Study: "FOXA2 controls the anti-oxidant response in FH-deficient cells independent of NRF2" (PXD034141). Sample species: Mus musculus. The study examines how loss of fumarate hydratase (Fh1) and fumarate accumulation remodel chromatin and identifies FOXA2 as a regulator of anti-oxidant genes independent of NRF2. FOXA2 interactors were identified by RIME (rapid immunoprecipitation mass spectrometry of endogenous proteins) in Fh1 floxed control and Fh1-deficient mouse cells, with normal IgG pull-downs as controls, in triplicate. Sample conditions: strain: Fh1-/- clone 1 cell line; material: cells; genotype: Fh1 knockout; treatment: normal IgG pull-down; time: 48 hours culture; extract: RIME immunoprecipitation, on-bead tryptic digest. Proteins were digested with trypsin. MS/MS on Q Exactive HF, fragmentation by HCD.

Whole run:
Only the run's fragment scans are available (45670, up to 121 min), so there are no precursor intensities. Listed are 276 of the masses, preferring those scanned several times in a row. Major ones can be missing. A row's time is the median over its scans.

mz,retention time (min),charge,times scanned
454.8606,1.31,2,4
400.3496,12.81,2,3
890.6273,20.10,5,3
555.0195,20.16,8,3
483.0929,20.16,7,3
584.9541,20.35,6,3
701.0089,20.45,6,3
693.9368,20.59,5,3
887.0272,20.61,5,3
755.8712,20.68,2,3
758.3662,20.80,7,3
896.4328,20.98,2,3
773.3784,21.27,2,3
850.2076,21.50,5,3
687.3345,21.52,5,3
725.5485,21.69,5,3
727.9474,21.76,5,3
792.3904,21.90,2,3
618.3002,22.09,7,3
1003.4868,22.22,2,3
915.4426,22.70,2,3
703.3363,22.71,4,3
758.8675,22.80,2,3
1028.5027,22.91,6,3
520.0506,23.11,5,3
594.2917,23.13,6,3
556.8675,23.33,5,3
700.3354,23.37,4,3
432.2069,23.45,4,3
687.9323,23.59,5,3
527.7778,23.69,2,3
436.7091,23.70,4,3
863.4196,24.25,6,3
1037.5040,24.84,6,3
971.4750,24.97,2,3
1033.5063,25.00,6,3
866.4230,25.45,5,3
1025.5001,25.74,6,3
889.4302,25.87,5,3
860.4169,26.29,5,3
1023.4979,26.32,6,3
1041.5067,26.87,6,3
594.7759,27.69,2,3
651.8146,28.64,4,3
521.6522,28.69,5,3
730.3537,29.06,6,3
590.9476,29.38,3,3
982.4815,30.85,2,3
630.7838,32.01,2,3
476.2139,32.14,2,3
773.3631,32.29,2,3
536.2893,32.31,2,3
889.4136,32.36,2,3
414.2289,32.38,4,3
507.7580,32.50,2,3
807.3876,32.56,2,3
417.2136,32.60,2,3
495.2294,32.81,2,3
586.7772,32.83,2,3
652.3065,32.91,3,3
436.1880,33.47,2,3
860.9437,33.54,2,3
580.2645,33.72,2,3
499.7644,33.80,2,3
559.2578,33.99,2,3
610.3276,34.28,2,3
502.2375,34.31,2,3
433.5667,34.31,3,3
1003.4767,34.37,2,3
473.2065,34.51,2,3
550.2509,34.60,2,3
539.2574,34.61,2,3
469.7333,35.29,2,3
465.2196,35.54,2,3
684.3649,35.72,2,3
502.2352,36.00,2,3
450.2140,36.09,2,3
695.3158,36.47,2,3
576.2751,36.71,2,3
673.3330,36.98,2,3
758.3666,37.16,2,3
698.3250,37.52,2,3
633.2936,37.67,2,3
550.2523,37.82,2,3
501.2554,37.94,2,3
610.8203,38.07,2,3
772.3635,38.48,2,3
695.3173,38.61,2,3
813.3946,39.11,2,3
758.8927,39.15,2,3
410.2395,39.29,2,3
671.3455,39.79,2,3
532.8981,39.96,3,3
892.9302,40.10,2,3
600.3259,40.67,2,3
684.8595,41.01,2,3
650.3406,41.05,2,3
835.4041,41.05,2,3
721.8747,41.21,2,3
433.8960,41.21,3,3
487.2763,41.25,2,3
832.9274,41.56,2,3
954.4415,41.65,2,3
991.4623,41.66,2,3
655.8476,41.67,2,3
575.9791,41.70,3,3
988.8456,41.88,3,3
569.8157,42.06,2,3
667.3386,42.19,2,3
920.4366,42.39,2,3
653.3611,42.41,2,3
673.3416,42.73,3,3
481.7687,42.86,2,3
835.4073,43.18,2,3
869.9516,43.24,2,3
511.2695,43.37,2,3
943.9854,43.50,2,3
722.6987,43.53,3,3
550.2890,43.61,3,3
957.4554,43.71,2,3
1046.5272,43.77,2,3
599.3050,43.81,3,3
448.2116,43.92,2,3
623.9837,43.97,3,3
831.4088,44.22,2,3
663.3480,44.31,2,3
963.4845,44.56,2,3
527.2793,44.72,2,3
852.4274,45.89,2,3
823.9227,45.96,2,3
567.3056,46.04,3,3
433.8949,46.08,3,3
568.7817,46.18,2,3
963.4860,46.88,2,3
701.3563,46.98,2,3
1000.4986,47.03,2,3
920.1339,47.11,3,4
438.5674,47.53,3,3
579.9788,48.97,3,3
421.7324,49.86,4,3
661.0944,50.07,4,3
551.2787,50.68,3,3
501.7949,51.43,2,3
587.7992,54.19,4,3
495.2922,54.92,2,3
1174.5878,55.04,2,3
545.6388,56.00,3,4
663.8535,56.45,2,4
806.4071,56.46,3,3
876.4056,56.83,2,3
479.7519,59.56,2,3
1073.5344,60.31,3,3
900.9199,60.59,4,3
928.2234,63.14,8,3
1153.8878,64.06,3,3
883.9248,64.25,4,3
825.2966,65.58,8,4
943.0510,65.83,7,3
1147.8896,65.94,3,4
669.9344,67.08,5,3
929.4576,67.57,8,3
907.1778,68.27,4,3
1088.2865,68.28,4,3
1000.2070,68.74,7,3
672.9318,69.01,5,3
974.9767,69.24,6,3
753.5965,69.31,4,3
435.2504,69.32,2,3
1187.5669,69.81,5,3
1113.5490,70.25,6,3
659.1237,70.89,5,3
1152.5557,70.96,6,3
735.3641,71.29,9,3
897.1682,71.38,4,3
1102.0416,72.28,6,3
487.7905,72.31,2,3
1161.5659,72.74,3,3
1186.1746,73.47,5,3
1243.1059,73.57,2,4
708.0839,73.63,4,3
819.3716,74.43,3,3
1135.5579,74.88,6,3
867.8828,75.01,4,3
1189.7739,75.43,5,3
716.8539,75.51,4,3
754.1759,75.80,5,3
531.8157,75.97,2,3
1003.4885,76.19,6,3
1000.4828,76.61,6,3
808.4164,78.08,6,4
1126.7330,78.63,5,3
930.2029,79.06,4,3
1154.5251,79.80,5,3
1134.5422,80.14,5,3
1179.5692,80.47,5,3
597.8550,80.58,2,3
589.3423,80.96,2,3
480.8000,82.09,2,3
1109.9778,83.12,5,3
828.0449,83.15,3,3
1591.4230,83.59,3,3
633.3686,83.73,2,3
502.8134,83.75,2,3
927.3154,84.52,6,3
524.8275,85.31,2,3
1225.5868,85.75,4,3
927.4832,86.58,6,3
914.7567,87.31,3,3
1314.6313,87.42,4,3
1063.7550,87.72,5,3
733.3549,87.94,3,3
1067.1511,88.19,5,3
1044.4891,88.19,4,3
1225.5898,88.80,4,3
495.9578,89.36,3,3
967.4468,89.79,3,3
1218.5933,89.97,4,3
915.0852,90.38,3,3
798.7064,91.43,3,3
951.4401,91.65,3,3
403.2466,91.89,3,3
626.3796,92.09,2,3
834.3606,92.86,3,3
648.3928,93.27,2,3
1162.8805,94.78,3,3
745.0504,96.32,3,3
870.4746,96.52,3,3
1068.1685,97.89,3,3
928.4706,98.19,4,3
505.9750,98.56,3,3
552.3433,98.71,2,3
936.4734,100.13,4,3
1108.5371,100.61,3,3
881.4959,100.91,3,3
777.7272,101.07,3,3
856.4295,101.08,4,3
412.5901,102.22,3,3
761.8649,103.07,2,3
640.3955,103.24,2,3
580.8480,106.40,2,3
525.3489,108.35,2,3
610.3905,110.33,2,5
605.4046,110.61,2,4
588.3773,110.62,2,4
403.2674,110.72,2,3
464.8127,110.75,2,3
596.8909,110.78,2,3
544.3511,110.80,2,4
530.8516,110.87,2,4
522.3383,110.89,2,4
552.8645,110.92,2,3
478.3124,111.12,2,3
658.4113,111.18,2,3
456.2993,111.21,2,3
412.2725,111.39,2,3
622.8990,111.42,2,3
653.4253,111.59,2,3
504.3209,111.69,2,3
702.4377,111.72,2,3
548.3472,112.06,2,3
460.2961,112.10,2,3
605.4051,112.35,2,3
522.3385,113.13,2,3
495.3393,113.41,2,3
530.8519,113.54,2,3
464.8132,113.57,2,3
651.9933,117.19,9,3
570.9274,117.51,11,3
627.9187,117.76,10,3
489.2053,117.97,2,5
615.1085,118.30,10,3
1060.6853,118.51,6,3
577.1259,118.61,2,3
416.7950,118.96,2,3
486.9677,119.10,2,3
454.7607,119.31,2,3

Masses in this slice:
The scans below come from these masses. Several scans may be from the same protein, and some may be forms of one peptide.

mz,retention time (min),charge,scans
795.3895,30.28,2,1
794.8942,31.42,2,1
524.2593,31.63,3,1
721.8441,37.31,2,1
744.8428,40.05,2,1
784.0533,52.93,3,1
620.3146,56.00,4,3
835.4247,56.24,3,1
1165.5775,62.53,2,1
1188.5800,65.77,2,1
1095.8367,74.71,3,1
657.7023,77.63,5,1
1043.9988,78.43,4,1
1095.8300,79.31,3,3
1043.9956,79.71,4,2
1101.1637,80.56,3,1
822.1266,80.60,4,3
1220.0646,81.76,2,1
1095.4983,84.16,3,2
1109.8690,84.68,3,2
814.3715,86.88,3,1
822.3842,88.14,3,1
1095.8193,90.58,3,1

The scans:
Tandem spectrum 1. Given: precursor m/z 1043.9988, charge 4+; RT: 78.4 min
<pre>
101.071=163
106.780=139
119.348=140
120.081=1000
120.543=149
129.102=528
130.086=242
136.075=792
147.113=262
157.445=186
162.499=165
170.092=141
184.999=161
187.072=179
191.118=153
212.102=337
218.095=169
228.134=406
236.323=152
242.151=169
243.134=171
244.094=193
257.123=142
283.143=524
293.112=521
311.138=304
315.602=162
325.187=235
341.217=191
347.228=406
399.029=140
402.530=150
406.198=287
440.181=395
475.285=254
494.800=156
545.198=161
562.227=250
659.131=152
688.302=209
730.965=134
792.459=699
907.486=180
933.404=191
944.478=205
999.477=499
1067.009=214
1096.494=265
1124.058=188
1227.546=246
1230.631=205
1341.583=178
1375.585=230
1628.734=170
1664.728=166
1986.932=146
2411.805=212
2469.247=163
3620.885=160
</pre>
Annotated peaks: 147.113 y1; 347.228 y3; 475.285 y4; 792.459 y7; 907.486 y8; 944.478 y16 2+; 187.072 b2; 562.227 b5; 933.404 b8; 1375.585 b12; 688.302 b12 2+; 129.102 y1-H2O; 130.086 y1-NH3; 545.198 b5-NH3; 325.187 int(PNL); 341.217 int(ILN); 406.198 int(YEI); 440.181 int(FYE); 101.071 imm(Q); 120.081 imm(F); 136.075 imm(Y)
Interpretation: ADNNFNKEQQN[Deamidated]AFYEILNMPNLNEEQRN[Deamidated]GFIQSLK
Est. probability: 0.40
Alternative assignments: ADNNFNKEQQ[Deamidated]NAFYEILNMPNLNEEQRN[Deamidated]GFIQSLK - 0.20; ADNNFNKEQ[Deamidated]QNAFYEILNMPNLNEEQRN[Deamidated]GFIQSLK - 0.15
The peaks do not settle the modification site.

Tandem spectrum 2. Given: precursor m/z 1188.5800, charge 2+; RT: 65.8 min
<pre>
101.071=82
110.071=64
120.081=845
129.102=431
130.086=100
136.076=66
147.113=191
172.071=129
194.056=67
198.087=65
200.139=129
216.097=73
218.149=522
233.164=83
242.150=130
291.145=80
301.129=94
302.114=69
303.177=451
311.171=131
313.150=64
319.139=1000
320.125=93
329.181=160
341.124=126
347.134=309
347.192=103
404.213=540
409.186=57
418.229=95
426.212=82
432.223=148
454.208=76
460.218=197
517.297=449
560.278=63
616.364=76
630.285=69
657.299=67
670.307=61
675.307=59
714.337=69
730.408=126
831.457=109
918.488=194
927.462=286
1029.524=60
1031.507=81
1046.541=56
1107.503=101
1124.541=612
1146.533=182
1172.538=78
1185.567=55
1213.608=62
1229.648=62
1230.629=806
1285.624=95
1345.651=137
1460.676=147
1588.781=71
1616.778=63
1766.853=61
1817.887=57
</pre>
Annotated peaks: 147.113 y1; 218.149 y2; 347.192 y3; 404.213 y4; 517.297 y5; 616.364 y6; 730.408 y7; 831.457 y8; 918.488 y9; 1046.541 y10; 1230.629 y12; 1345.651 y13; 1460.676 y14; 1588.781 y15; 1029.524 y19 2+; 172.071 b2; 319.139 b3; 432.223 b4; 560.278 b5; 675.307 b6; 1031.507 b9; 1146.533 b10; 129.102 y1-H2O; 130.086 y1-NH3; 200.139 y2-H2O; 329.181 y3-H2O; 1213.608 y12-NH3; 301.129 b3-H2O; 302.114 b3-NH3; 657.299 b6-H2O; 291.145 a3; 198.087 int(SQ-H2O); 216.097 int(SQ); 242.150 int(IQ); 313.150 int(PSQ); 101.071 imm(Q); 120.081 imm(F)
Interpretation: NGFIQS[Formyl]LKDDPSQSTNVLGEAK
Est. probability: 0.85

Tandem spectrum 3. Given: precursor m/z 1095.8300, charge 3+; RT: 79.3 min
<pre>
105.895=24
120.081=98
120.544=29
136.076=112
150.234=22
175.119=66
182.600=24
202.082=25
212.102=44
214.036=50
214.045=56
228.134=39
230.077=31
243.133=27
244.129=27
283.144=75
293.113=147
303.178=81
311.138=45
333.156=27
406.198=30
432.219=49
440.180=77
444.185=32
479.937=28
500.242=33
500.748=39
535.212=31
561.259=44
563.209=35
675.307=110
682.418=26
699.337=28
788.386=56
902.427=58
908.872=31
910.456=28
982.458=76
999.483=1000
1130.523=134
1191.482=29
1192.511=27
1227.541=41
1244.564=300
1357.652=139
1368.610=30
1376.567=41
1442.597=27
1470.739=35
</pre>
Annotated peaks: 175.119 y1; 303.178 y2; 432.219 y3; 561.259 y4; 675.307 y5; 788.386 y6; 902.427 y7; 999.483 y8; 500.242 y8 2+; 1130.523 y9; 1244.564 y10; 1357.652 y11; 1470.739 y12; 563.209 b5; 1191.482 b10; 1376.567 b12; 1192.511 b20 2+; 982.458 y8-NH3; 1227.541 y10-NH3; 535.212 a5; 202.082 int(N[Deamidated]N-CO); 212.102 int(PN); 228.134 int(LN); 230.077 int(N[Deamidated]N); 243.133 int(EI); 244.129 int(N[Deamidated]K); 283.144 int(FY-CO); 293.113 int(YE); 311.138 int(FY); 333.156 int(NAF); 406.198 int(YEI); 440.180 int(FYE); 120.081 imm(F); 136.076 imm(Y); 500.748 y8 2+ isotope
Interpretation: ADN[Deamidated]NFN[Deamidated]KEQQNAFYEILNMPNLNEEQR
Est. probability: 0.25
Alternative assignments: ADNN[Deamidated]FN[Deamidated]KEQQNAFYEILNMPNLNEEQR - 0.20; ADN[Deamidated]NFNKEQQ[Deamidated]NAFYEILNMPNLNEEQR - 0.10; ADN[Deamidated]NFNKEQ[Deamidated]QNAFYEILNMPNLNEEQR - 0.10
The peaks do not settle the modification site.

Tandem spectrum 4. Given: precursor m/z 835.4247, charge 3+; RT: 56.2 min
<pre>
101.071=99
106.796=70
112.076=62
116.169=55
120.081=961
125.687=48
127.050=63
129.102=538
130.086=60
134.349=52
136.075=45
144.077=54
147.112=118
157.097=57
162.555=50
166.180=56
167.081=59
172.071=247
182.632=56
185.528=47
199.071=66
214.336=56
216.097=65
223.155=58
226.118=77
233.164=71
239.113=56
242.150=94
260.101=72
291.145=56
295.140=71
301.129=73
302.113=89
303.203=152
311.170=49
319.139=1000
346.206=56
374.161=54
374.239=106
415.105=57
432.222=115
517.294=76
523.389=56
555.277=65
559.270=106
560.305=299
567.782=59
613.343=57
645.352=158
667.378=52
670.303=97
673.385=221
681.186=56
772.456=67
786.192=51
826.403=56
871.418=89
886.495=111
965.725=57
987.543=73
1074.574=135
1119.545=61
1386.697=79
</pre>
Compared with scan 2, the neutral mass is about 128.11 Da heavier. Recurring here: scan 2's b2, b3, b4 and y1.
Annotated peaks: 147.112 y1; 303.203 y2; 374.239 y3; 560.305 y5; 673.385 y6; 772.456 y7; 886.495 y8; 987.543 y9; 1074.574 y10; 172.071 b2; 319.139 b3; 432.222 b4; 129.102 y1-H2O; 130.086 y1-NH3; 301.129 b3-H2O; 302.113 b3-NH3; 144.077 a2; 291.145 a3; 216.097 int(QS); 242.150 int(IQ); 101.071 imm(Q); 120.081 imm(F)
Interpretation: NGFIQSLKDDPSQSTNVLGEAK[Formyl]K
Est. probability: 0.90

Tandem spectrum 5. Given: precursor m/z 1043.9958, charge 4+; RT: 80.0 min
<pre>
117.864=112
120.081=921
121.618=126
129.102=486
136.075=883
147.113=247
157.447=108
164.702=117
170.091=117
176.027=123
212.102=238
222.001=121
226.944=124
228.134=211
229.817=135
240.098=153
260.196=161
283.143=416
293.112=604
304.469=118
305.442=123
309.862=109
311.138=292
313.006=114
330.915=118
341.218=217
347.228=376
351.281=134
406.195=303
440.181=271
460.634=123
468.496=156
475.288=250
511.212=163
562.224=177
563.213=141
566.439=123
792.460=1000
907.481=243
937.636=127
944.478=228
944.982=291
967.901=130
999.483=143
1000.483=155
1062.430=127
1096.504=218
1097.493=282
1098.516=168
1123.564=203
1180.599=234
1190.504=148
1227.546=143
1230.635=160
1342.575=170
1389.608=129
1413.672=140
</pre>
Annotated peaks: 147.113 y1; 260.196 y2; 347.228 y3; 475.288 y4; 792.460 y7; 907.481 y8; 944.478 y16 2+; 1123.564 y19 2+; 562.224 b5; 1190.504 b10; 129.102 y1-H2O; 341.218 int(ILN); 406.195 int(YEI); 440.181 int(FYE); 120.081 imm(F); 136.075 imm(Y); 944.982 y16 2+ isotope
Interpretation: ADNNFN[Deamidated]KEQQNAFYEILNMPNLNEEQRN[Deamidated]GFIQSLK
Est. probability: 0.25
Alternative assignments: ADN[Deamidated]NFNKEQQNAFYEILNMPNLNEEQRN[Deamidated]GFIQSLK - 0.15; ADNN[Deamidated]FNKEQQNAFYEILNMPNLNEEQRN[Deamidated]GFIQSLK - 0.15; ADNNFNKEQ[Deamidated]QNAFYEILNMPNLNEEQRN[Deamidated]GFIQSLK - 0.15
The peaks do not settle the modification site.

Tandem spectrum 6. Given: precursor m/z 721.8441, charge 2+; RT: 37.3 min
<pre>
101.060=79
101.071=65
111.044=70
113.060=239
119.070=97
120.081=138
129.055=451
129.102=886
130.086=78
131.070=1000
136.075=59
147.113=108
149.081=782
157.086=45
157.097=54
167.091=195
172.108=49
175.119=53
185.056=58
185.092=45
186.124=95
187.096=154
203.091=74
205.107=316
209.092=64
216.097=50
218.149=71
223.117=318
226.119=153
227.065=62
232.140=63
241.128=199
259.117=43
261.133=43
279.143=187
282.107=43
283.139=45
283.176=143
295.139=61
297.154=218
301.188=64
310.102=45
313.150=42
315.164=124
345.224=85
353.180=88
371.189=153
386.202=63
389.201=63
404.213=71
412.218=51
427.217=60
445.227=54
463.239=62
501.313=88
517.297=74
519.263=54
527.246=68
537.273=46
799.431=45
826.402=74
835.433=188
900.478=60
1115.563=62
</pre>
Annotated peaks: no ion series assigned
Interpretation: no peptide assigned

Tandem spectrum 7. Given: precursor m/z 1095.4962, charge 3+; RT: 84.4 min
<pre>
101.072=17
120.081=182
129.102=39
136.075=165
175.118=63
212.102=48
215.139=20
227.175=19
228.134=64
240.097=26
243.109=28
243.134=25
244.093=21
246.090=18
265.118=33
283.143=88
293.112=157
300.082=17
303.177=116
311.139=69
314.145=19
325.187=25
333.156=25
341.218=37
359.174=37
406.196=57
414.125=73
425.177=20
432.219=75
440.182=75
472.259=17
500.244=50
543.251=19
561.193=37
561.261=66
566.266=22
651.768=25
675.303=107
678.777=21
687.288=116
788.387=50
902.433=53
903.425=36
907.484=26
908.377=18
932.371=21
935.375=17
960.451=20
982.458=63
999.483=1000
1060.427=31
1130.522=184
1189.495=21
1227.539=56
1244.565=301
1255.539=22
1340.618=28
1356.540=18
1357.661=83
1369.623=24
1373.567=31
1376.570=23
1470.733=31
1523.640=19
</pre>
Annotated peaks: 175.118 y1; 303.177 y2; 432.219 y3; 561.261 y4; 675.303 y5; 788.387 y6; 902.433 y7; 999.483 y8; 500.244 y8 2+; 1130.522 y9; 1244.565 y10; 1357.661 y11; 1470.733 y12; 543.251 y4-H2O; 982.458 y8-NH3; 1227.539 y10-NH3; 1340.618 y11-NH3; 212.102 int(PN); 215.139 int(EI-CO); 227.175 int(IL); 228.134 int(LN); 243.134 int(EI); 244.093 int(QN[Deamidated]); 246.090 int(NM); 265.118 int(YE-CO); 283.143 int(FY-CO); 293.112 int(YE); 311.139 int(FY); 325.187 int(PNL); 341.218 int(ILN); 359.174 int(LNM); 406.196 int(YEI); 440.182 int(FYE); 472.259 int(ILNM); 101.072 imm(Q); 120.081 imm(F); 136.075 imm(Y)
Interpretation: ADNNFNKEQQN[Deamidated]AFYEILNMPNLNEEQR
Est. probability: 0.15
Alternative assignments: ADNNFN[Deamidated]KEQQNAFYEILNMPNLNEEQR - 0.15; ADNN[Deamidated]FNKEQQNAFYEILNMPNLNEEQR - 0.15; ADN[Deamidated]NFNKEQQNAFYEILNMPNLNEEQR - 0.10
The peaks do not settle the modification site.

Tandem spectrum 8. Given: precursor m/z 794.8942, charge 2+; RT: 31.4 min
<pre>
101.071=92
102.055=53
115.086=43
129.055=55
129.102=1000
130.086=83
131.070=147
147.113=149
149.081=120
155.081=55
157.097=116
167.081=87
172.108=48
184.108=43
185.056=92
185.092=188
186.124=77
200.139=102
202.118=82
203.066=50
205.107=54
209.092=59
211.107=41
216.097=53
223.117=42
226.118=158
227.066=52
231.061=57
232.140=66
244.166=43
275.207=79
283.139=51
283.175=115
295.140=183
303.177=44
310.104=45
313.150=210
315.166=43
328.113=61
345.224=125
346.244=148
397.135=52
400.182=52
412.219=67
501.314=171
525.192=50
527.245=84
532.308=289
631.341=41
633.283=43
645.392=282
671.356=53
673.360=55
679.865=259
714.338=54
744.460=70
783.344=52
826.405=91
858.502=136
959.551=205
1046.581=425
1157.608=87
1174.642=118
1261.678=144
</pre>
Annotated peaks: 147.113 y1; 275.207 y2; 346.244 y3; 532.308 y5; 645.392 y6; 744.460 y7; 858.502 y8; 959.551 y9; 1046.581 y10; 1174.642 y11; 1261.678 y12; 631.341 y12 2+; 679.865 y13 2+; 231.061 b2; 328.113 b3; 129.102 y1-H2O; 130.086 y1-NH3; 1157.608 y11-NH3; 671.356 y13-NH3 2+; 310.104 b3-H2O; 397.135 b4-H2O; 525.192 b5-H2O; 203.066 a2; 295.140 int(PSQ-H2O); 313.150 int(PSQ); 315.166 int(TNV); 400.182 int(PSQS); 101.071 imm(Q); 102.055 imm(E)
Interpretation: DDPSQSTNVLGEAKK
Est. probability: 0.99

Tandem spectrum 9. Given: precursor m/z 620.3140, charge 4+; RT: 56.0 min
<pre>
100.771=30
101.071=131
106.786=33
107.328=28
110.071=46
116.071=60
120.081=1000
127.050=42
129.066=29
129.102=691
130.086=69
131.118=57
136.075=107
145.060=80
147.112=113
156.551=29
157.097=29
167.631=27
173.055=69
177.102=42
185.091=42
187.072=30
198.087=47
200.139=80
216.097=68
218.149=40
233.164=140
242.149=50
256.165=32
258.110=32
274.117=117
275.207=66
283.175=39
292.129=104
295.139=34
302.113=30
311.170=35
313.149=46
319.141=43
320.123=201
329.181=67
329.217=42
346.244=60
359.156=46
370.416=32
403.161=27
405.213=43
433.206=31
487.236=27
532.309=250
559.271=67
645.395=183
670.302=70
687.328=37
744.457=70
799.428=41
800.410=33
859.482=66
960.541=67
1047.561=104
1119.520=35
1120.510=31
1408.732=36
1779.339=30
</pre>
Relative to scan 8, this peptide measures about 889.45 Da heavier. The peaks in common include scan 8's y1, y2, y3, y5, y6 and y7.
Annotated peaks: 147.112 y1; 275.207 y2; 346.244 y3; 532.309 y5; 645.395 y6; 744.457 y7; 859.482 y8; 960.541 y9; 1047.561 y10; 173.055 b2; 320.123 b3; 433.206 b4; 1119.520 b10; 129.102 y1-H2O; 130.086 y1-NH3; 329.217 y3-NH3; 302.113 b3-H2O; 145.060 a2; 292.129 a3; 405.213 a4; 157.097 int(PS-CO); 185.091 int(PS); 187.072 int(GE); 198.087 int(QS-H2O); 200.139 int(AK); 216.097 int(QS); 242.149 int(IQ); 258.110 int(GEA); 295.139 int(PSQ-H2O); 311.170 int(IQS-H2O); 313.149 int(PSQ); 329.181 int(IQS); 359.156 int(KDD); 101.071 imm(Q); 120.081 imm(F)
Interpretation: N[Deamidated]GFIQSLKDDPSQSTN[Deamidated]VLGEAKK
Est. probability: 0.98

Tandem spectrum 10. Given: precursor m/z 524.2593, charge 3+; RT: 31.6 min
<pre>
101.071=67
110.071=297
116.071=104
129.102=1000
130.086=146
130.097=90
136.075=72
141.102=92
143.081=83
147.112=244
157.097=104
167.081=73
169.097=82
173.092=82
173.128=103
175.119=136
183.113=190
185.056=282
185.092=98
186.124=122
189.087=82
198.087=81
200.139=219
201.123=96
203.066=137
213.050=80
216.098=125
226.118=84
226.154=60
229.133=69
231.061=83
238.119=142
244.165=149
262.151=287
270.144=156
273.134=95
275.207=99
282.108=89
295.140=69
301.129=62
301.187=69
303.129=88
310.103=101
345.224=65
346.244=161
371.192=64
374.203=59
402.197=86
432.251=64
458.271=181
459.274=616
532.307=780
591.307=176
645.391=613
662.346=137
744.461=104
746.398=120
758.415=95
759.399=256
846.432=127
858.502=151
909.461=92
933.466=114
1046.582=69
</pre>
Annotated peaks: 147.112 y1; 275.207 y2; 346.244 y3; 532.307 y5; 645.391 y6; 744.461 y7; 858.502 y8; 1046.582 y10; 231.061 b2; 129.102 y1-H2O; 130.086 y1-NH3; 662.346 y13-NH3 2+; 213.050 b2-H2O; 310.103 b3-H2O; 203.066 a2; 282.108 int(DPS[Dehydrated]); 295.140 int(PS[Dehydrated]Q); 303.129 int(STN); 371.192 int(LGEA); 402.197 int(STNV); 101.071 imm(Q)
Interpretation: DDPS[Dehydrated]QSTNVLGEAKK
Est. probability: 0.35
Alternative assignments: D[Dehydrated]DPSQSTNVLGEAKK - 0.20; DD[Dehydrated]PSQSTNVLGEAKK - 0.20
The peaks do not settle the modification site.

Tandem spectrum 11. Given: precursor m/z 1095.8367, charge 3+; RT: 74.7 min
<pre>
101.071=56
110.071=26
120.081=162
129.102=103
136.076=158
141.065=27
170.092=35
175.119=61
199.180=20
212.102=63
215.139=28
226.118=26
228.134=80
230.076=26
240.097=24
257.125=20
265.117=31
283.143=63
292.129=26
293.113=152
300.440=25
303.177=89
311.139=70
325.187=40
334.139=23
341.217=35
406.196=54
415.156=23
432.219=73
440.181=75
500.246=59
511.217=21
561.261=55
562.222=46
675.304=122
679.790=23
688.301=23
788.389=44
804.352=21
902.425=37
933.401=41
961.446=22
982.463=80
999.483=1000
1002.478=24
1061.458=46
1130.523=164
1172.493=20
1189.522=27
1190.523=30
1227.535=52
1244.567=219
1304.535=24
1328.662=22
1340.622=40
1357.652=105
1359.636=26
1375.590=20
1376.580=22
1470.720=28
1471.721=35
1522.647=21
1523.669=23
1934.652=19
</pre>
Annotated peaks: 175.119 y1; 303.177 y2; 432.219 y3; 561.261 y4; 675.304 y5; 788.389 y6; 902.425 y7; 999.483 y8; 500.246 y8 2+; 1130.523 y9; 1244.567 y10; 1357.652 y11; 1470.720 y12; 415.156 b4; 562.222 b5; 804.352 b7; 933.401 b8; 1061.458 b9; 1189.522 b10; 1304.535 b11; 1375.590 b12; 688.301 b12 2+; 1522.647 b13; 982.463 y8-NH3; 1227.535 y10-NH3; 1340.622 y11-NH3; 1172.493 b10-NH3; 679.790 b12-NH3 2+; 212.102 int(PN); 228.134 int(LN); 230.076 int(DN); 257.125 int(QQ); 265.117 int(YE-CO); 283.143 int(FY-CO); 293.113 int(YE); 311.139 int(FY); 325.187 int(PNL); 334.139 int(N[Deamidated]AF); 341.217 int(ILN); 406.196 int(YEI); 440.181 int(FYE); 511.217 int(AFYE); 101.071 imm(Q); 120.081 imm(F); 136.076 imm(Y); 1190.523 b10 isotope; 1471.721 y12 isotope
Interpretation: ADNNFNKEQQN[Deamidated]AFYEILNMPNLNEEQR as its M+1 isotope
Est. probability: 0.85
Alternative assignments: ADNNFNKEQQ[Deamidated]NAFYEILNMPNLNEEQR as its M+1 isotope - 0.05

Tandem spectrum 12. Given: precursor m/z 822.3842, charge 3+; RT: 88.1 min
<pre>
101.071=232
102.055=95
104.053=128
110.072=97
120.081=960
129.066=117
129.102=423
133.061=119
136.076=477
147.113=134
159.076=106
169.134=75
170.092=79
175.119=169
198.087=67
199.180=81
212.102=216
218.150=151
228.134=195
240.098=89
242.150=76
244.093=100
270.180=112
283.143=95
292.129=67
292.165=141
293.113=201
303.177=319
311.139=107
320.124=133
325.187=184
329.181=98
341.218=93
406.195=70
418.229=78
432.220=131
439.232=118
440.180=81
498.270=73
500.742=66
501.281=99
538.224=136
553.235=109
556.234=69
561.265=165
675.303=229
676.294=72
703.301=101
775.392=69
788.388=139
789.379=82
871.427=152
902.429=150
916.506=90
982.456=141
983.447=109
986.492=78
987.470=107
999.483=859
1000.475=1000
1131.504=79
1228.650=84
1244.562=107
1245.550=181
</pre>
Annotated peaks: 175.119 y1; 303.177 y2; 432.220 y3; 561.265 y4; 675.303 y5; 788.388 y6; 902.429 y7; 999.483 y8; 1244.562 y10; 556.234 b5; 703.301 b6; 982.456 y8-NH3; 538.224 b5-H2O; 325.187 int(PNL); 341.218 int(ILN); 406.195 int(YEI); 439.232 int(PNLN); 440.180 int(FYE); 101.071 imm(Q); 102.055 imm(E); 104.053 imm(M); 120.081 imm(F); 136.076 imm(Y)
Interpretation: [Delta:H(2)C(2)]-DQQSAFYEILNMPNLNEEQR
Est. probability: 0.50

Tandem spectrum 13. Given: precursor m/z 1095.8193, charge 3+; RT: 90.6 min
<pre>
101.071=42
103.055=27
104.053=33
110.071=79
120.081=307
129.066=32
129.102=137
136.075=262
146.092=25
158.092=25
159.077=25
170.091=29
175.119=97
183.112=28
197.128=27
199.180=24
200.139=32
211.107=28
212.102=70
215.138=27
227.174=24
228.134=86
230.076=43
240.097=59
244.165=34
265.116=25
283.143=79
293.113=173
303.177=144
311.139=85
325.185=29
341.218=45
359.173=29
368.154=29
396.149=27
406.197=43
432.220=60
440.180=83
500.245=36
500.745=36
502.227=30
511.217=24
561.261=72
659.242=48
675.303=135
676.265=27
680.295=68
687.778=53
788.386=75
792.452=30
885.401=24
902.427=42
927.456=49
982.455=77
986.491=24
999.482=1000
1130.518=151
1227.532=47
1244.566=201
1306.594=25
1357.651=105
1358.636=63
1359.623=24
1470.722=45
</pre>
Annotated peaks: 175.119 y1; 303.177 y2; 432.220 y3; 561.261 y4; 675.303 y5; 788.386 y6; 902.427 y7; 999.482 y8; 500.245 y8 2+; 1130.518 y9; 1244.566 y10; 1357.651 y11; 1470.722 y12; 676.265 b6; 158.092 y1-NH3; 885.401 y7-NH3; 982.455 y8-NH3; 1227.532 y10-NH3; 659.242 b6-NH3; 159.077 a2; 199.180 int(IL-CO); 200.139 int(LN-CO); 212.102 int(PN); 227.174 int(IL); 228.134 int(LN); 230.076 int(DN); 265.116 int(YE-CO); 283.143 int(FY-CO); 293.113 int(YE); 311.139 int(FY); 325.185 int(PNL); 341.218 int(ILN); 359.173 int(LNM); 406.197 int(YEI); 440.180 int(FYE); 511.217 int(AFYE); 101.071 imm(Q); 104.053 imm(M); 120.081 imm(F); 136.075 imm(Y); 500.745 y8 2+ isotope
Interpretation: ADNNFNKEQQ[Deamidated]N[Deamidated]AFYEILNMPNLNEEQR
Est. probability: 0.15
Alternative assignments: ADNNFNKEQ[Deamidated]QN[Deamidated]AFYEILNMPNLNEEQR - 0.15; ADNNFNKEQQ[Deamidated]NAFYEILNMPNLNEEQR as its M+1 isotope - 0.10; ADNNFNKEQ[Deamidated]QNAFYEILNMPNLNEEQR as its M+1 isotope - 0.10

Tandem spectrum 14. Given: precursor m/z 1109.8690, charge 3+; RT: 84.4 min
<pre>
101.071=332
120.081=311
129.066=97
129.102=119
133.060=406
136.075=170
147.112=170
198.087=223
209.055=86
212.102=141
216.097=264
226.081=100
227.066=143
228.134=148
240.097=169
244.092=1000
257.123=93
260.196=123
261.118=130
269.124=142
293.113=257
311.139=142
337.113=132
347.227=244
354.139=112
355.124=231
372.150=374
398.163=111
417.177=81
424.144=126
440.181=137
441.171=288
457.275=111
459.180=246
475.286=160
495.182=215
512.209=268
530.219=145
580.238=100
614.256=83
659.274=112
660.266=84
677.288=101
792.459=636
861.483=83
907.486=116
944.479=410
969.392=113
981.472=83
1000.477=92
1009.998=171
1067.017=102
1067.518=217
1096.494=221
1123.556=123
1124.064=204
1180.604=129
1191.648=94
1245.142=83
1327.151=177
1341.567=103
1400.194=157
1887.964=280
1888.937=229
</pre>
Annotated peaks: 147.112 y1; 260.196 y2; 347.227 y3; 475.286 y4; 792.459 y7; 907.486 y8; 1191.648 y10; 1887.964 y16; 944.479 y16 2+; 1009.998 y17 2+; 1067.017 y18 2+; 1123.556 y19 2+; 244.092 b2; 372.150 b3; 459.180 b4; 530.219 b5; 677.288 b6; 969.392 b8; 129.102 y1-H2O; 457.275 y4-H2O; 226.081 b2-H2O; 227.066 b2-NH3; 354.139 b3-H2O; 355.124 b3-NH3; 441.171 b4-H2O; 512.209 b5-H2O; 659.274 b6-H2O; 660.266 b6-NH3; 216.097 a2; 212.102 int(PN); 228.134 int(LN); 257.123 int(QQ); 293.113 int(YE); 311.139 int(FY); 440.181 int(FYE); 101.071 imm(Q); 120.081 imm(F); 136.075 imm(Y); 1067.518 y18 2+ isotope; 1124.064 y19 2+ isotope
Interpretation: DQQSAFYEILNMPNLNEEQRN[Deamidated]GFIQSLK
Est. probability: 0.95

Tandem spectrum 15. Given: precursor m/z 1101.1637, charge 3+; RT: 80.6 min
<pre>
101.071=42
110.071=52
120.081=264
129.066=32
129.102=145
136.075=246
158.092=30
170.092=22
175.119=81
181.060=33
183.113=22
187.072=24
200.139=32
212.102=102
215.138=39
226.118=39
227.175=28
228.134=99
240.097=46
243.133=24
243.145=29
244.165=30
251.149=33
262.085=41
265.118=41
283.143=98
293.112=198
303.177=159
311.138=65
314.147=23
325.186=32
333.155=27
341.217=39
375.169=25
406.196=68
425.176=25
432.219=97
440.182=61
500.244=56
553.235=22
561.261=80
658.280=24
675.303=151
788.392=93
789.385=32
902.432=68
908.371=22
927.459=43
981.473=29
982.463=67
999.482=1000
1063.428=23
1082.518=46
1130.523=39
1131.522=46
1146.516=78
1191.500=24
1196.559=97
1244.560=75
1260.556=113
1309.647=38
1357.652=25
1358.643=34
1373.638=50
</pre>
Annotated peaks: 175.119 y1; 303.177 y2; 432.219 y3; 561.261 y4; 675.303 y5; 788.392 y6; 902.432 y7; 999.482 y8; 500.244 y8 2+; 1146.516 y9; 1260.556 y10; 1373.638 y11; 187.072 b2; 1063.428 b9; 908.371 b15 2+; 158.092 y1-NH3; 658.280 y5-NH3; 981.473 y8-H2O; 982.463 y8-NH3; 1082.518 y9-CH4SO; 1196.559 y10-CH4SO; 1309.647 y11-CH4SO; 200.139 int(LN-CO); 212.102 int(PN); 215.138 int(EI-CO); 227.175 int(IL); 228.134 int(LN); 243.133 int(EI); 262.085 int(NM[Oxidation]); 265.118 int(YE-CO); 283.143 int(FY-CO); 293.112 int(YE); 311.138 int(FY); 314.147 int(QNA); 325.186 int(PNL); 333.155 int(NAF); 341.217 int(ILN); 375.169 int(LNM[Oxidation]); 406.196 int(YEI); 440.182 int(FYE); 101.071 imm(Q); 120.081 imm(F); 136.075 imm(Y)
Interpretation: ADN[Deamidated]NFN[Deamidated]KEQQNAFYEILNM[Oxidation]PNLNEEQR
Est. probability: 0.20
Alternative assignments: ADNN[Deamidated]FN[Deamidated]KEQQNAFYEILNM[Oxidation]PNLNEEQR - 0.20; ADN[Deamidated]N[Deamidated]FNKEQQNAFYEILNM[Oxidation]PNLNEEQR - 0.15; ADNNFN[Deamidated]KEQ[Deamidated]QNAFYEILNM[Oxidation]PNLNEEQR - 0.10
The peaks do not settle the modification site.

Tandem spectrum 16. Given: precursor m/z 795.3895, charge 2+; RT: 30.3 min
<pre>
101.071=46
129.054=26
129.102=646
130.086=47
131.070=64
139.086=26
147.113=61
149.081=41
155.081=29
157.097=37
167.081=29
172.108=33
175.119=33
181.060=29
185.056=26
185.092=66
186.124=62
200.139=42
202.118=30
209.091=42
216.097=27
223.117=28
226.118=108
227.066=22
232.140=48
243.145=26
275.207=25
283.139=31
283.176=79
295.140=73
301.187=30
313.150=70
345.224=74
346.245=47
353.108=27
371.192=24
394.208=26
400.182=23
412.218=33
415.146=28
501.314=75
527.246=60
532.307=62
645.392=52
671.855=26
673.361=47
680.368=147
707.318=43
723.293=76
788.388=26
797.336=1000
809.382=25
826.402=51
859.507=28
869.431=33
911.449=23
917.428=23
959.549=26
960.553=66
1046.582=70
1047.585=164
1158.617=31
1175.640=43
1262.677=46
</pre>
Relative to scan 8, this peptide measures about 0.99 Da heavier. The peaks in common include scan 8's y1, y2, y3, y5, y6, y9 and y10.
Annotated peaks: 147.113 y1; 275.207 y2; 346.245 y3; 532.307 y5; 645.392 y6; 959.549 y9; 1046.582 y10; 415.146 b4; 129.102 y1-H2O; 130.086 y1-NH3
Interpretation: DDPSQ[Deamidated]STNVLGEAKK
Est. probability: 0.80
Alternative assignments: DDPSQSTN[Deamidated]VLGEAKK - 0.10
The peaks do not settle the modification site.

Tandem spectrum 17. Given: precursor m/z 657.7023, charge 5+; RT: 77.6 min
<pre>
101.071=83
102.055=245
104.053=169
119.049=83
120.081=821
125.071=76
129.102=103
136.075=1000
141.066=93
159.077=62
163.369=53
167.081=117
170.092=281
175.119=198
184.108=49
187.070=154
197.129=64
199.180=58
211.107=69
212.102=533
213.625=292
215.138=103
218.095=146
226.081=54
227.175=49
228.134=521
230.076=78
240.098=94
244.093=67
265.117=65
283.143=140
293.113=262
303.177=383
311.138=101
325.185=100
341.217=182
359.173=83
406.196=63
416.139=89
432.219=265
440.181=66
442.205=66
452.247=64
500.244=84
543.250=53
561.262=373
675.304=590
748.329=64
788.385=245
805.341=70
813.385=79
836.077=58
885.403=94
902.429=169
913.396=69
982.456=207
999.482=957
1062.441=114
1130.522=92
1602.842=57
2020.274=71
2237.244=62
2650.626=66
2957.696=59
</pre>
Annotated peaks: 175.119 y1; 303.177 y2; 432.219 y3; 561.262 y4; 675.304 y5; 788.385 y6; 902.429 y7; 999.482 y8; 500.244 y8 2+; 1130.522 y9; 187.070 b2; 416.139 b4; 805.341 b7; 1062.441 b9; 543.250 y4-H2O; 885.403 y7-NH3; 982.456 y8-NH3; 159.077 a2; 184.108 int(PN-CO); 199.180 int(IL-CO); 212.102 int(PN); 226.081 int(NE-H2O); 227.175 int(IL); 228.134 int(LN); 230.076 int(DN); 244.093 int(NE); 265.117 int(YE-CO); 283.143 int(FY-CO); 293.113 int(YE); 311.138 int(FY); 325.185 int(PNL); 341.217 int(ILN); 359.173 int(LNM); 406.196 int(YEI); 440.181 int(FYE); 442.205 int(QQNA); 101.071 imm(Q); 102.055 imm(E); 104.053 imm(M); 120.081 imm(F); 136.075 imm(Y)
Interpretation: ADNN[Deamidated]FNKEQQNAFYEILNMPNLNEEQR
Est. probability: 0.55
Alternative assignments: ADN[Deamidated]NFNKEQQNAFYEILNMPNLNEEQR - 0.40
The peaks do not settle the modification site.

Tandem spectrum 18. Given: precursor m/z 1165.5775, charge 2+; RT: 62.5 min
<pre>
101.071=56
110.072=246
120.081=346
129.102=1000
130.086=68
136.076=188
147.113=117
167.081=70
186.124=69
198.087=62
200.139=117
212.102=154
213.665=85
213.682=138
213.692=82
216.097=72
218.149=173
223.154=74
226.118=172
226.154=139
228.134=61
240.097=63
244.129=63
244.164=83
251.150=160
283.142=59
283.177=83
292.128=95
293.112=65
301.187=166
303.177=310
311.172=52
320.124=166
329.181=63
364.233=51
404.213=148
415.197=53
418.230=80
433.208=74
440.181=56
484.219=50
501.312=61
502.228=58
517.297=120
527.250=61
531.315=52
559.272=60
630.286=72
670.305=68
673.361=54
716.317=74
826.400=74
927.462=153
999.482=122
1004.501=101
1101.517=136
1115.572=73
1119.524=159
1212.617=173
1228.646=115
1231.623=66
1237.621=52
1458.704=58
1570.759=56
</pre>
Annotated peaks: 147.113 y1; 218.149 y2; 404.213 y4; 517.297 y5; 1115.572 y11; 1212.617 y12; 1570.759 y15; 129.102 y1-H2O; 130.086 y1-NH3; 200.139 y2-H2O; 329.181 y3-H2O; 415.197 b4-NH3; 630.286 b6-NH3; 1101.517 b10-NH3; 101.071 imm(Q); 120.081 imm(F)
Interpretation: NGFIQSLKDDPS[Dehydrated]QSTNVLGEAK
Est. probability: 0.15
Alternative assignments: NGFIQSLKDDPSQS[Dehydrated]TNVLGEAK - 0.15; NGFIQSLKDDPSQST[Dehydrated]NVLGEAK - 0.10
The peaks do not settle the modification site.

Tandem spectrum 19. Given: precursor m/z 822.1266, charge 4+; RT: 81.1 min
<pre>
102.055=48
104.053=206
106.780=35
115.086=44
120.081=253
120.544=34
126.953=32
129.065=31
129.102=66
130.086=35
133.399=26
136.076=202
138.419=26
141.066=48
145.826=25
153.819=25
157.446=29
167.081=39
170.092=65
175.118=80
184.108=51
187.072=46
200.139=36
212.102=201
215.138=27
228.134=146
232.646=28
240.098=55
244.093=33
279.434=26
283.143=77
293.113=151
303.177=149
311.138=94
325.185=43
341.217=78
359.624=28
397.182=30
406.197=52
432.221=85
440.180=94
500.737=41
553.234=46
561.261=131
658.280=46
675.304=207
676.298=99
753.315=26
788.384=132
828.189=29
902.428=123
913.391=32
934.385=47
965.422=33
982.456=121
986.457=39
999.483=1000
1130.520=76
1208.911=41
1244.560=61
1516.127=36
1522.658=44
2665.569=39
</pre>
Annotated peaks: 175.118 y1; 303.177 y2; 432.221 y3; 561.261 y4; 675.304 y5; 788.384 y6; 902.428 y7; 999.483 y8; 1130.520 y9; 1244.560 y10; 187.072 b2; 934.385 b8; 1522.658 b13; 658.280 y5-NH3; 982.456 y8-NH3; 753.315 b13-NH3 2+; 184.108 int(PN-CO); 200.139 int(LN-CO); 212.102 int(PN); 228.134 int(LN); 244.093 int(NE); 283.143 int(FY-CO); 293.113 int(YE); 311.138 int(FY); 325.185 int(PNL); 341.217 int(ILN); 406.197 int(YEI); 440.180 int(FYE); 102.055 imm(E); 104.053 imm(M); 120.081 imm(F); 136.076 imm(Y)
Interpretation: ADN[Deamidated]NFNKEQQNAFYEILNMPNLNEEQR as its M+1 isotope
Est. probability: 0.80

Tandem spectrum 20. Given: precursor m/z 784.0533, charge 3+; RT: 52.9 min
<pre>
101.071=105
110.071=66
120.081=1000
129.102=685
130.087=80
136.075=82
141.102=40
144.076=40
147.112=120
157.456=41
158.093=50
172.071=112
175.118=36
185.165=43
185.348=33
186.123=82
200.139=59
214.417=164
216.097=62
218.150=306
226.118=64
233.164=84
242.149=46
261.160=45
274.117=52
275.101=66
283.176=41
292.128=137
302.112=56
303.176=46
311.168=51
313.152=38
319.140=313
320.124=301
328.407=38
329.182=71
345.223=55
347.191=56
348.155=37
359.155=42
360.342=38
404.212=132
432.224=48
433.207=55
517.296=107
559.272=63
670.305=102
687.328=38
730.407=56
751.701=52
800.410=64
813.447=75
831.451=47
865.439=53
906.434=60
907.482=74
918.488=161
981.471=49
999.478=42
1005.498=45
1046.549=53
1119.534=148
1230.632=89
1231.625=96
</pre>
Annotated peaks: 147.112 y1; 218.150 y2; 347.191 y3; 404.212 y4; 517.296 y5; 730.407 y7; 831.451 y8; 918.488 y9; 1046.549 y10; 1230.632 y12; 320.124 b3; 433.207 b4; 1119.534 b10; 129.102 y1-H2O; 130.087 y1-NH3; 200.139 y2-H2O; 329.182 y3-H2O; 813.447 y8-H2O; 302.112 b3-H2O; 292.128 a3; 216.097 int(QS); 233.164 int(FI-CO); 242.149 int(IQ); 261.160 int(FI); 313.152 int(PSQ); 359.155 int(KDD); 101.071 imm(Q); 120.081 imm(F); 1231.625 y12 isotope
Interpretation: N[Deamidated]GFIQSLKDDPSQSTNVLGEAK as its M+1 isotope
Est. probability: 0.70
Alternative assignments: NGFIQ[Deamidated]SLKDDPSQSTNVLGEAK as its M+1 isotope - 0.15

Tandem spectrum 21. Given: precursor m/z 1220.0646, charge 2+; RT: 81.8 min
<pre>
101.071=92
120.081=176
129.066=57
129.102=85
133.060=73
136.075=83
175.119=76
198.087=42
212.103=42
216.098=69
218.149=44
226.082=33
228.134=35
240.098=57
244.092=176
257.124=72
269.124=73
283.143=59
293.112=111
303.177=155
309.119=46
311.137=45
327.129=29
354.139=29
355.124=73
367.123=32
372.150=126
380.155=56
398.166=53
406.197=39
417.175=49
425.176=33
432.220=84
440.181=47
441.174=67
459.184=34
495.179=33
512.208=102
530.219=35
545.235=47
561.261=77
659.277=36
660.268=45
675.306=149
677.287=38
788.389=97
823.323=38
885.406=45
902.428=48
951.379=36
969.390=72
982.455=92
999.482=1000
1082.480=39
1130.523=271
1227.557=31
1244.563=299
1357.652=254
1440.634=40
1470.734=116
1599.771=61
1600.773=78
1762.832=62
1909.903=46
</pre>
Against scan 14, the neutral mass is about 888.47 Da lighter. The peaks in common include that scan's b2, b3, b4, b5, b6 and b8. Moved by the same mass: that scan's y10 to 303.177 (y2 here), y16 to 999.482 (y8 here).
Annotated peaks: 175.119 y1; 303.177 y2; 432.220 y3; 561.261 y4; 675.306 y5; 788.389 y6; 902.428 y7; 999.482 y8; 1130.523 y9; 1244.563 y10; 1357.652 y11; 1470.734 y12; 1599.771 y13; 1762.832 y14; 1909.903 y15; 244.092 b2; 372.150 b3; 459.184 b4; 530.219 b5; 677.287 b6; 969.390 b8; 1082.480 b9; 1440.634 b12; 885.406 y7-NH3; 982.455 y8-NH3; 226.082 b2-H2O; 354.139 b3-H2O; 355.124 b3-NH3; 441.174 b4-H2O; 512.208 b5-H2O; 659.277 b6-H2O; 823.323 b7-NH3; 951.379 b8-H2O; 216.098 a2; 212.103 int(PN); 228.134 int(LN); 257.124 int(QQ); 283.143 int(FY-CO); 293.112 int(YE); 311.137 int(FY); 406.197 int(YEI); 440.181 int(FYE); 101.071 imm(Q); 120.081 imm(F); 136.075 imm(Y); 1600.773 y13 isotope
Interpretation: DQQSAFYEILNMPNLNEEQR
Est. probability: 0.99

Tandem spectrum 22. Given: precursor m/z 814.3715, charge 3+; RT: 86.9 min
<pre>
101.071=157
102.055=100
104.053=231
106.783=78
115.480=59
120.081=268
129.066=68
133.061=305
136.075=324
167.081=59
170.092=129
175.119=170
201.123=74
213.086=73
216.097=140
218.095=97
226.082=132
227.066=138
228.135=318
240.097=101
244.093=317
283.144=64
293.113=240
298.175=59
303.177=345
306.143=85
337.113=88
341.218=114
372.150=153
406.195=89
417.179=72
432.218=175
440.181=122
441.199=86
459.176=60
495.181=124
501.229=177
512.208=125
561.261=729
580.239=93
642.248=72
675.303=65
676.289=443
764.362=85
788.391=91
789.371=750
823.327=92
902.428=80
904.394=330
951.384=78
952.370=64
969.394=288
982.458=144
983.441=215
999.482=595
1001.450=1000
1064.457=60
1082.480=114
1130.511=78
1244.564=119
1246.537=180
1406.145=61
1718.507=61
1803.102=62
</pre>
Relative to scan 21, the neutral mass is about 1.98 Da heavier. Recurring here: that scan's b3, b4, b8, b9, y1, y2, y3 and y4. Moved by the same mass: that scan's y7 to 904.394, y8 to 1001.450, y10 to 1246.537.
Annotated peaks: 175.119 y1; 303.177 y2; 432.218 y3; 561.261 y4; 676.289 y5; 789.371 y6; 904.394 y7; 1001.450 y8; 501.229 y8 2+; 1246.537 y10; 244.093 b2; 372.150 b3; 459.176 b4; 969.394 b8; 1082.480 b9; 983.441 y8-H2O; 226.082 b2-H2O; 227.066 b2-NH3; 512.208 b5-H2O; 823.327 b7-NH3; 951.384 b8-H2O; 952.370 b8-NH3; 1064.457 b9-H2O; 216.097 a2; 213.086 int(PN[Deamidated]); 228.135 int(LN); 293.113 int(YE); 306.143 int(SAF); 341.218 int(ILN); 406.195 int(YEI); 440.181 int(FYE); 441.199 int(PN[Deamidated]LN[Deamidated]); 101.071 imm(Q); 102.055 imm(E); 104.053 imm(M); 120.081 imm(F); 136.075 imm(Y)
Interpretation: DQQSAFYEILNMPN[Deamidated]LN[Deamidated]EEQR
Est. probability: 0.99

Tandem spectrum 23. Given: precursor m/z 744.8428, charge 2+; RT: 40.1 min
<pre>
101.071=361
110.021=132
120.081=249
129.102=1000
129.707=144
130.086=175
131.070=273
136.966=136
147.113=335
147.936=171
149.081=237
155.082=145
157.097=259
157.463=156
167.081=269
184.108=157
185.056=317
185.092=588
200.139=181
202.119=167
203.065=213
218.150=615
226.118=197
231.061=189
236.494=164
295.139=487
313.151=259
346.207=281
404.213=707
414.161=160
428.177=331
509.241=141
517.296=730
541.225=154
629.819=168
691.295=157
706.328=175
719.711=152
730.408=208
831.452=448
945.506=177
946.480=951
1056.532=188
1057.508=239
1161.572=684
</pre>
Compared with scan 2, the neutral mass is about 887.47 Da lighter. The peaks in common include that scan's y1, y2, y4, y5, y7 and y8.
Annotated peaks: 147.113 y1; 218.150 y2; 404.213 y4; 517.296 y5; 730.408 y7; 831.452 y8; 946.480 y9; 1161.572 y11; 629.819 y12 2+; 231.061 b2; 129.102 y1-H2O; 130.086 y1-NH3; 200.139 y2-H2O; 1056.532 y10-H2O; 1057.508 y10-NH3; 203.065 a2; 157.097 int(PS-CO); 167.081 int(PS-H2O); 185.092 int(PS); 295.139 int(PSQ-H2O); 313.151 int(PSQ); 428.177 int(DPSQ); 101.071 imm(Q)
Interpretation: DDPSQS[Formyl]TNVLGEAK
Est. probability: 0.90

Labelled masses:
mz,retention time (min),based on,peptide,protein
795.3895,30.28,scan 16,DDPSQ[Deamidated]STNVLGEAKK (site uncertain),"spa of Staphylococcus aureus, a contaminant"
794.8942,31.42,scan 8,DDPSQSTNVLGEAKK,"spa of Staphylococcus aureus, a contaminant"
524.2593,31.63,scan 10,DDPS[Dehydrated]QSTNVLGEAKK (only a guess),"spa of Staphylococcus aureus, a contaminant, if the peptide is right"
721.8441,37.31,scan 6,unknown,-
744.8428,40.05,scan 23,DDPSQS[Formyl]TNVLGEAK,"spa of Staphylococcus aureus, a contaminant"
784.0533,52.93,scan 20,N[Deamidated]GFIQSLKDDPSQSTNVLGEAK as its M+1 isotope (uncertain),"spa of Staphylococcus aureus, a contaminant"
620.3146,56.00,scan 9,N[Deamidated]GFIQSLKDDPSQSTN[Deamidated]VLGEAKK,"spa of Staphylococcus aureus, a contaminant"
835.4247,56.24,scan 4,NGFIQSLKDDPSQSTNVLGEAK[Formyl]K,"spa of Staphylococcus aureus, a contaminant"
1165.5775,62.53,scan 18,NGFIQSLKDDPS[Dehydrated]QSTNVLGEAK (only a guess),"spa of Staphylococcus aureus, a contaminant, if the peptide is right"
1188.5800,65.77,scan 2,NGFIQS[Formyl]LKDDPSQSTNVLGEAK,"spa of Staphylococcus aureus, a contaminant"
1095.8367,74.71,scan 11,ADNNFNKEQQN[Deamidated]AFYEILNMPNLNEEQR as its M+1 isotope,"spa of Staphylococcus aureus, a contaminant"
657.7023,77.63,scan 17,ADNN[Deamidated]FNKEQQNAFYEILNMPNLNEEQR (site uncertain),"spa of Staphylococcus aureus, a contaminant"
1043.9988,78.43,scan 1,ADNNFNKEQQN[Deamidated]AFYEILNMPNLNEEQRN[Deamidated]GFIQSLK (only a guess),"spa of Staphylococcus aureus, a contaminant, if the peptide is right"
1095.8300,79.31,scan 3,ADN[Deamidated]NFN[Deamidated]KEQQNAFYEILNMPNLNEEQR (only a guess),"spa of Staphylococcus aureus, a contaminant, if the peptide is right"
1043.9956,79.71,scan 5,ADNNFN[Deamidated]KEQQNAFYEILNMPNLNEEQRN[Deamidated]GFIQSLK (only a guess),"spa of Staphylococcus aureus, a contaminant, if the peptide is right"
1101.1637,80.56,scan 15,ADN[Deamidated]NFN[Deamidated]KEQQNAFYEILNM[Oxidation]PNLNEEQR (only a guess),"spa of Staphylococcus aureus, a contaminant, if the peptide is right"
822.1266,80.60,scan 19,ADN[Deamidated]NFNKEQQNAFYEILNMPNLNEEQR as its M+1 isotope (uncertain),"spa of Staphylococcus aureus, a contaminant, if the peptide is right"
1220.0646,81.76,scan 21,DQQSAFYEILNMPNLNEEQR,"spa of Staphylococcus aureus, a contaminant"
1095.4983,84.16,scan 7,ADNNFNKEQQN[Deamidated]AFYEILNMPNLNEEQR (only a guess),"spa of Staphylococcus aureus, a contaminant, if the peptide is right"
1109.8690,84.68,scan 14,DQQSAFYEILNMPNLNEEQRN[Deamidated]GFIQSLK,"spa of Staphylococcus aureus, a contaminant"
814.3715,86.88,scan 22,DQQSAFYEILNMPN[Deamidated]LN[Deamidated]EEQR,"spa of Staphylococcus aureus, a contaminant"
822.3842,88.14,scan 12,[Delta:H(2)C(2)]-DQQSAFYEILNMPNLNEEQR (only a guess),"spa of Staphylococcus aureus, a contaminant, if the peptide is right"
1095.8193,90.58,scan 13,ADNNFNKEQQ[Deamidated]N[Deamidated]AFYEILNMPNLNEEQR (only a guess),"spa of Staphylococcus aureus, a contaminant, if the peptide is right"

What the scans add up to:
- Scans 2, 4, 8, 9, 11, 14, 16, 17, 20, 21, 22 and 23: 7 peptides of Immunoglobulin G-binding protein A (spa, P38507, Staphylococcus aureus), a common contaminant. These scans cover residues 103-145 and 154-180 of its 508 residues. Scans 1, 3, 5, 7, 10, 12, 13, 15, 18 and 19 may belong here too.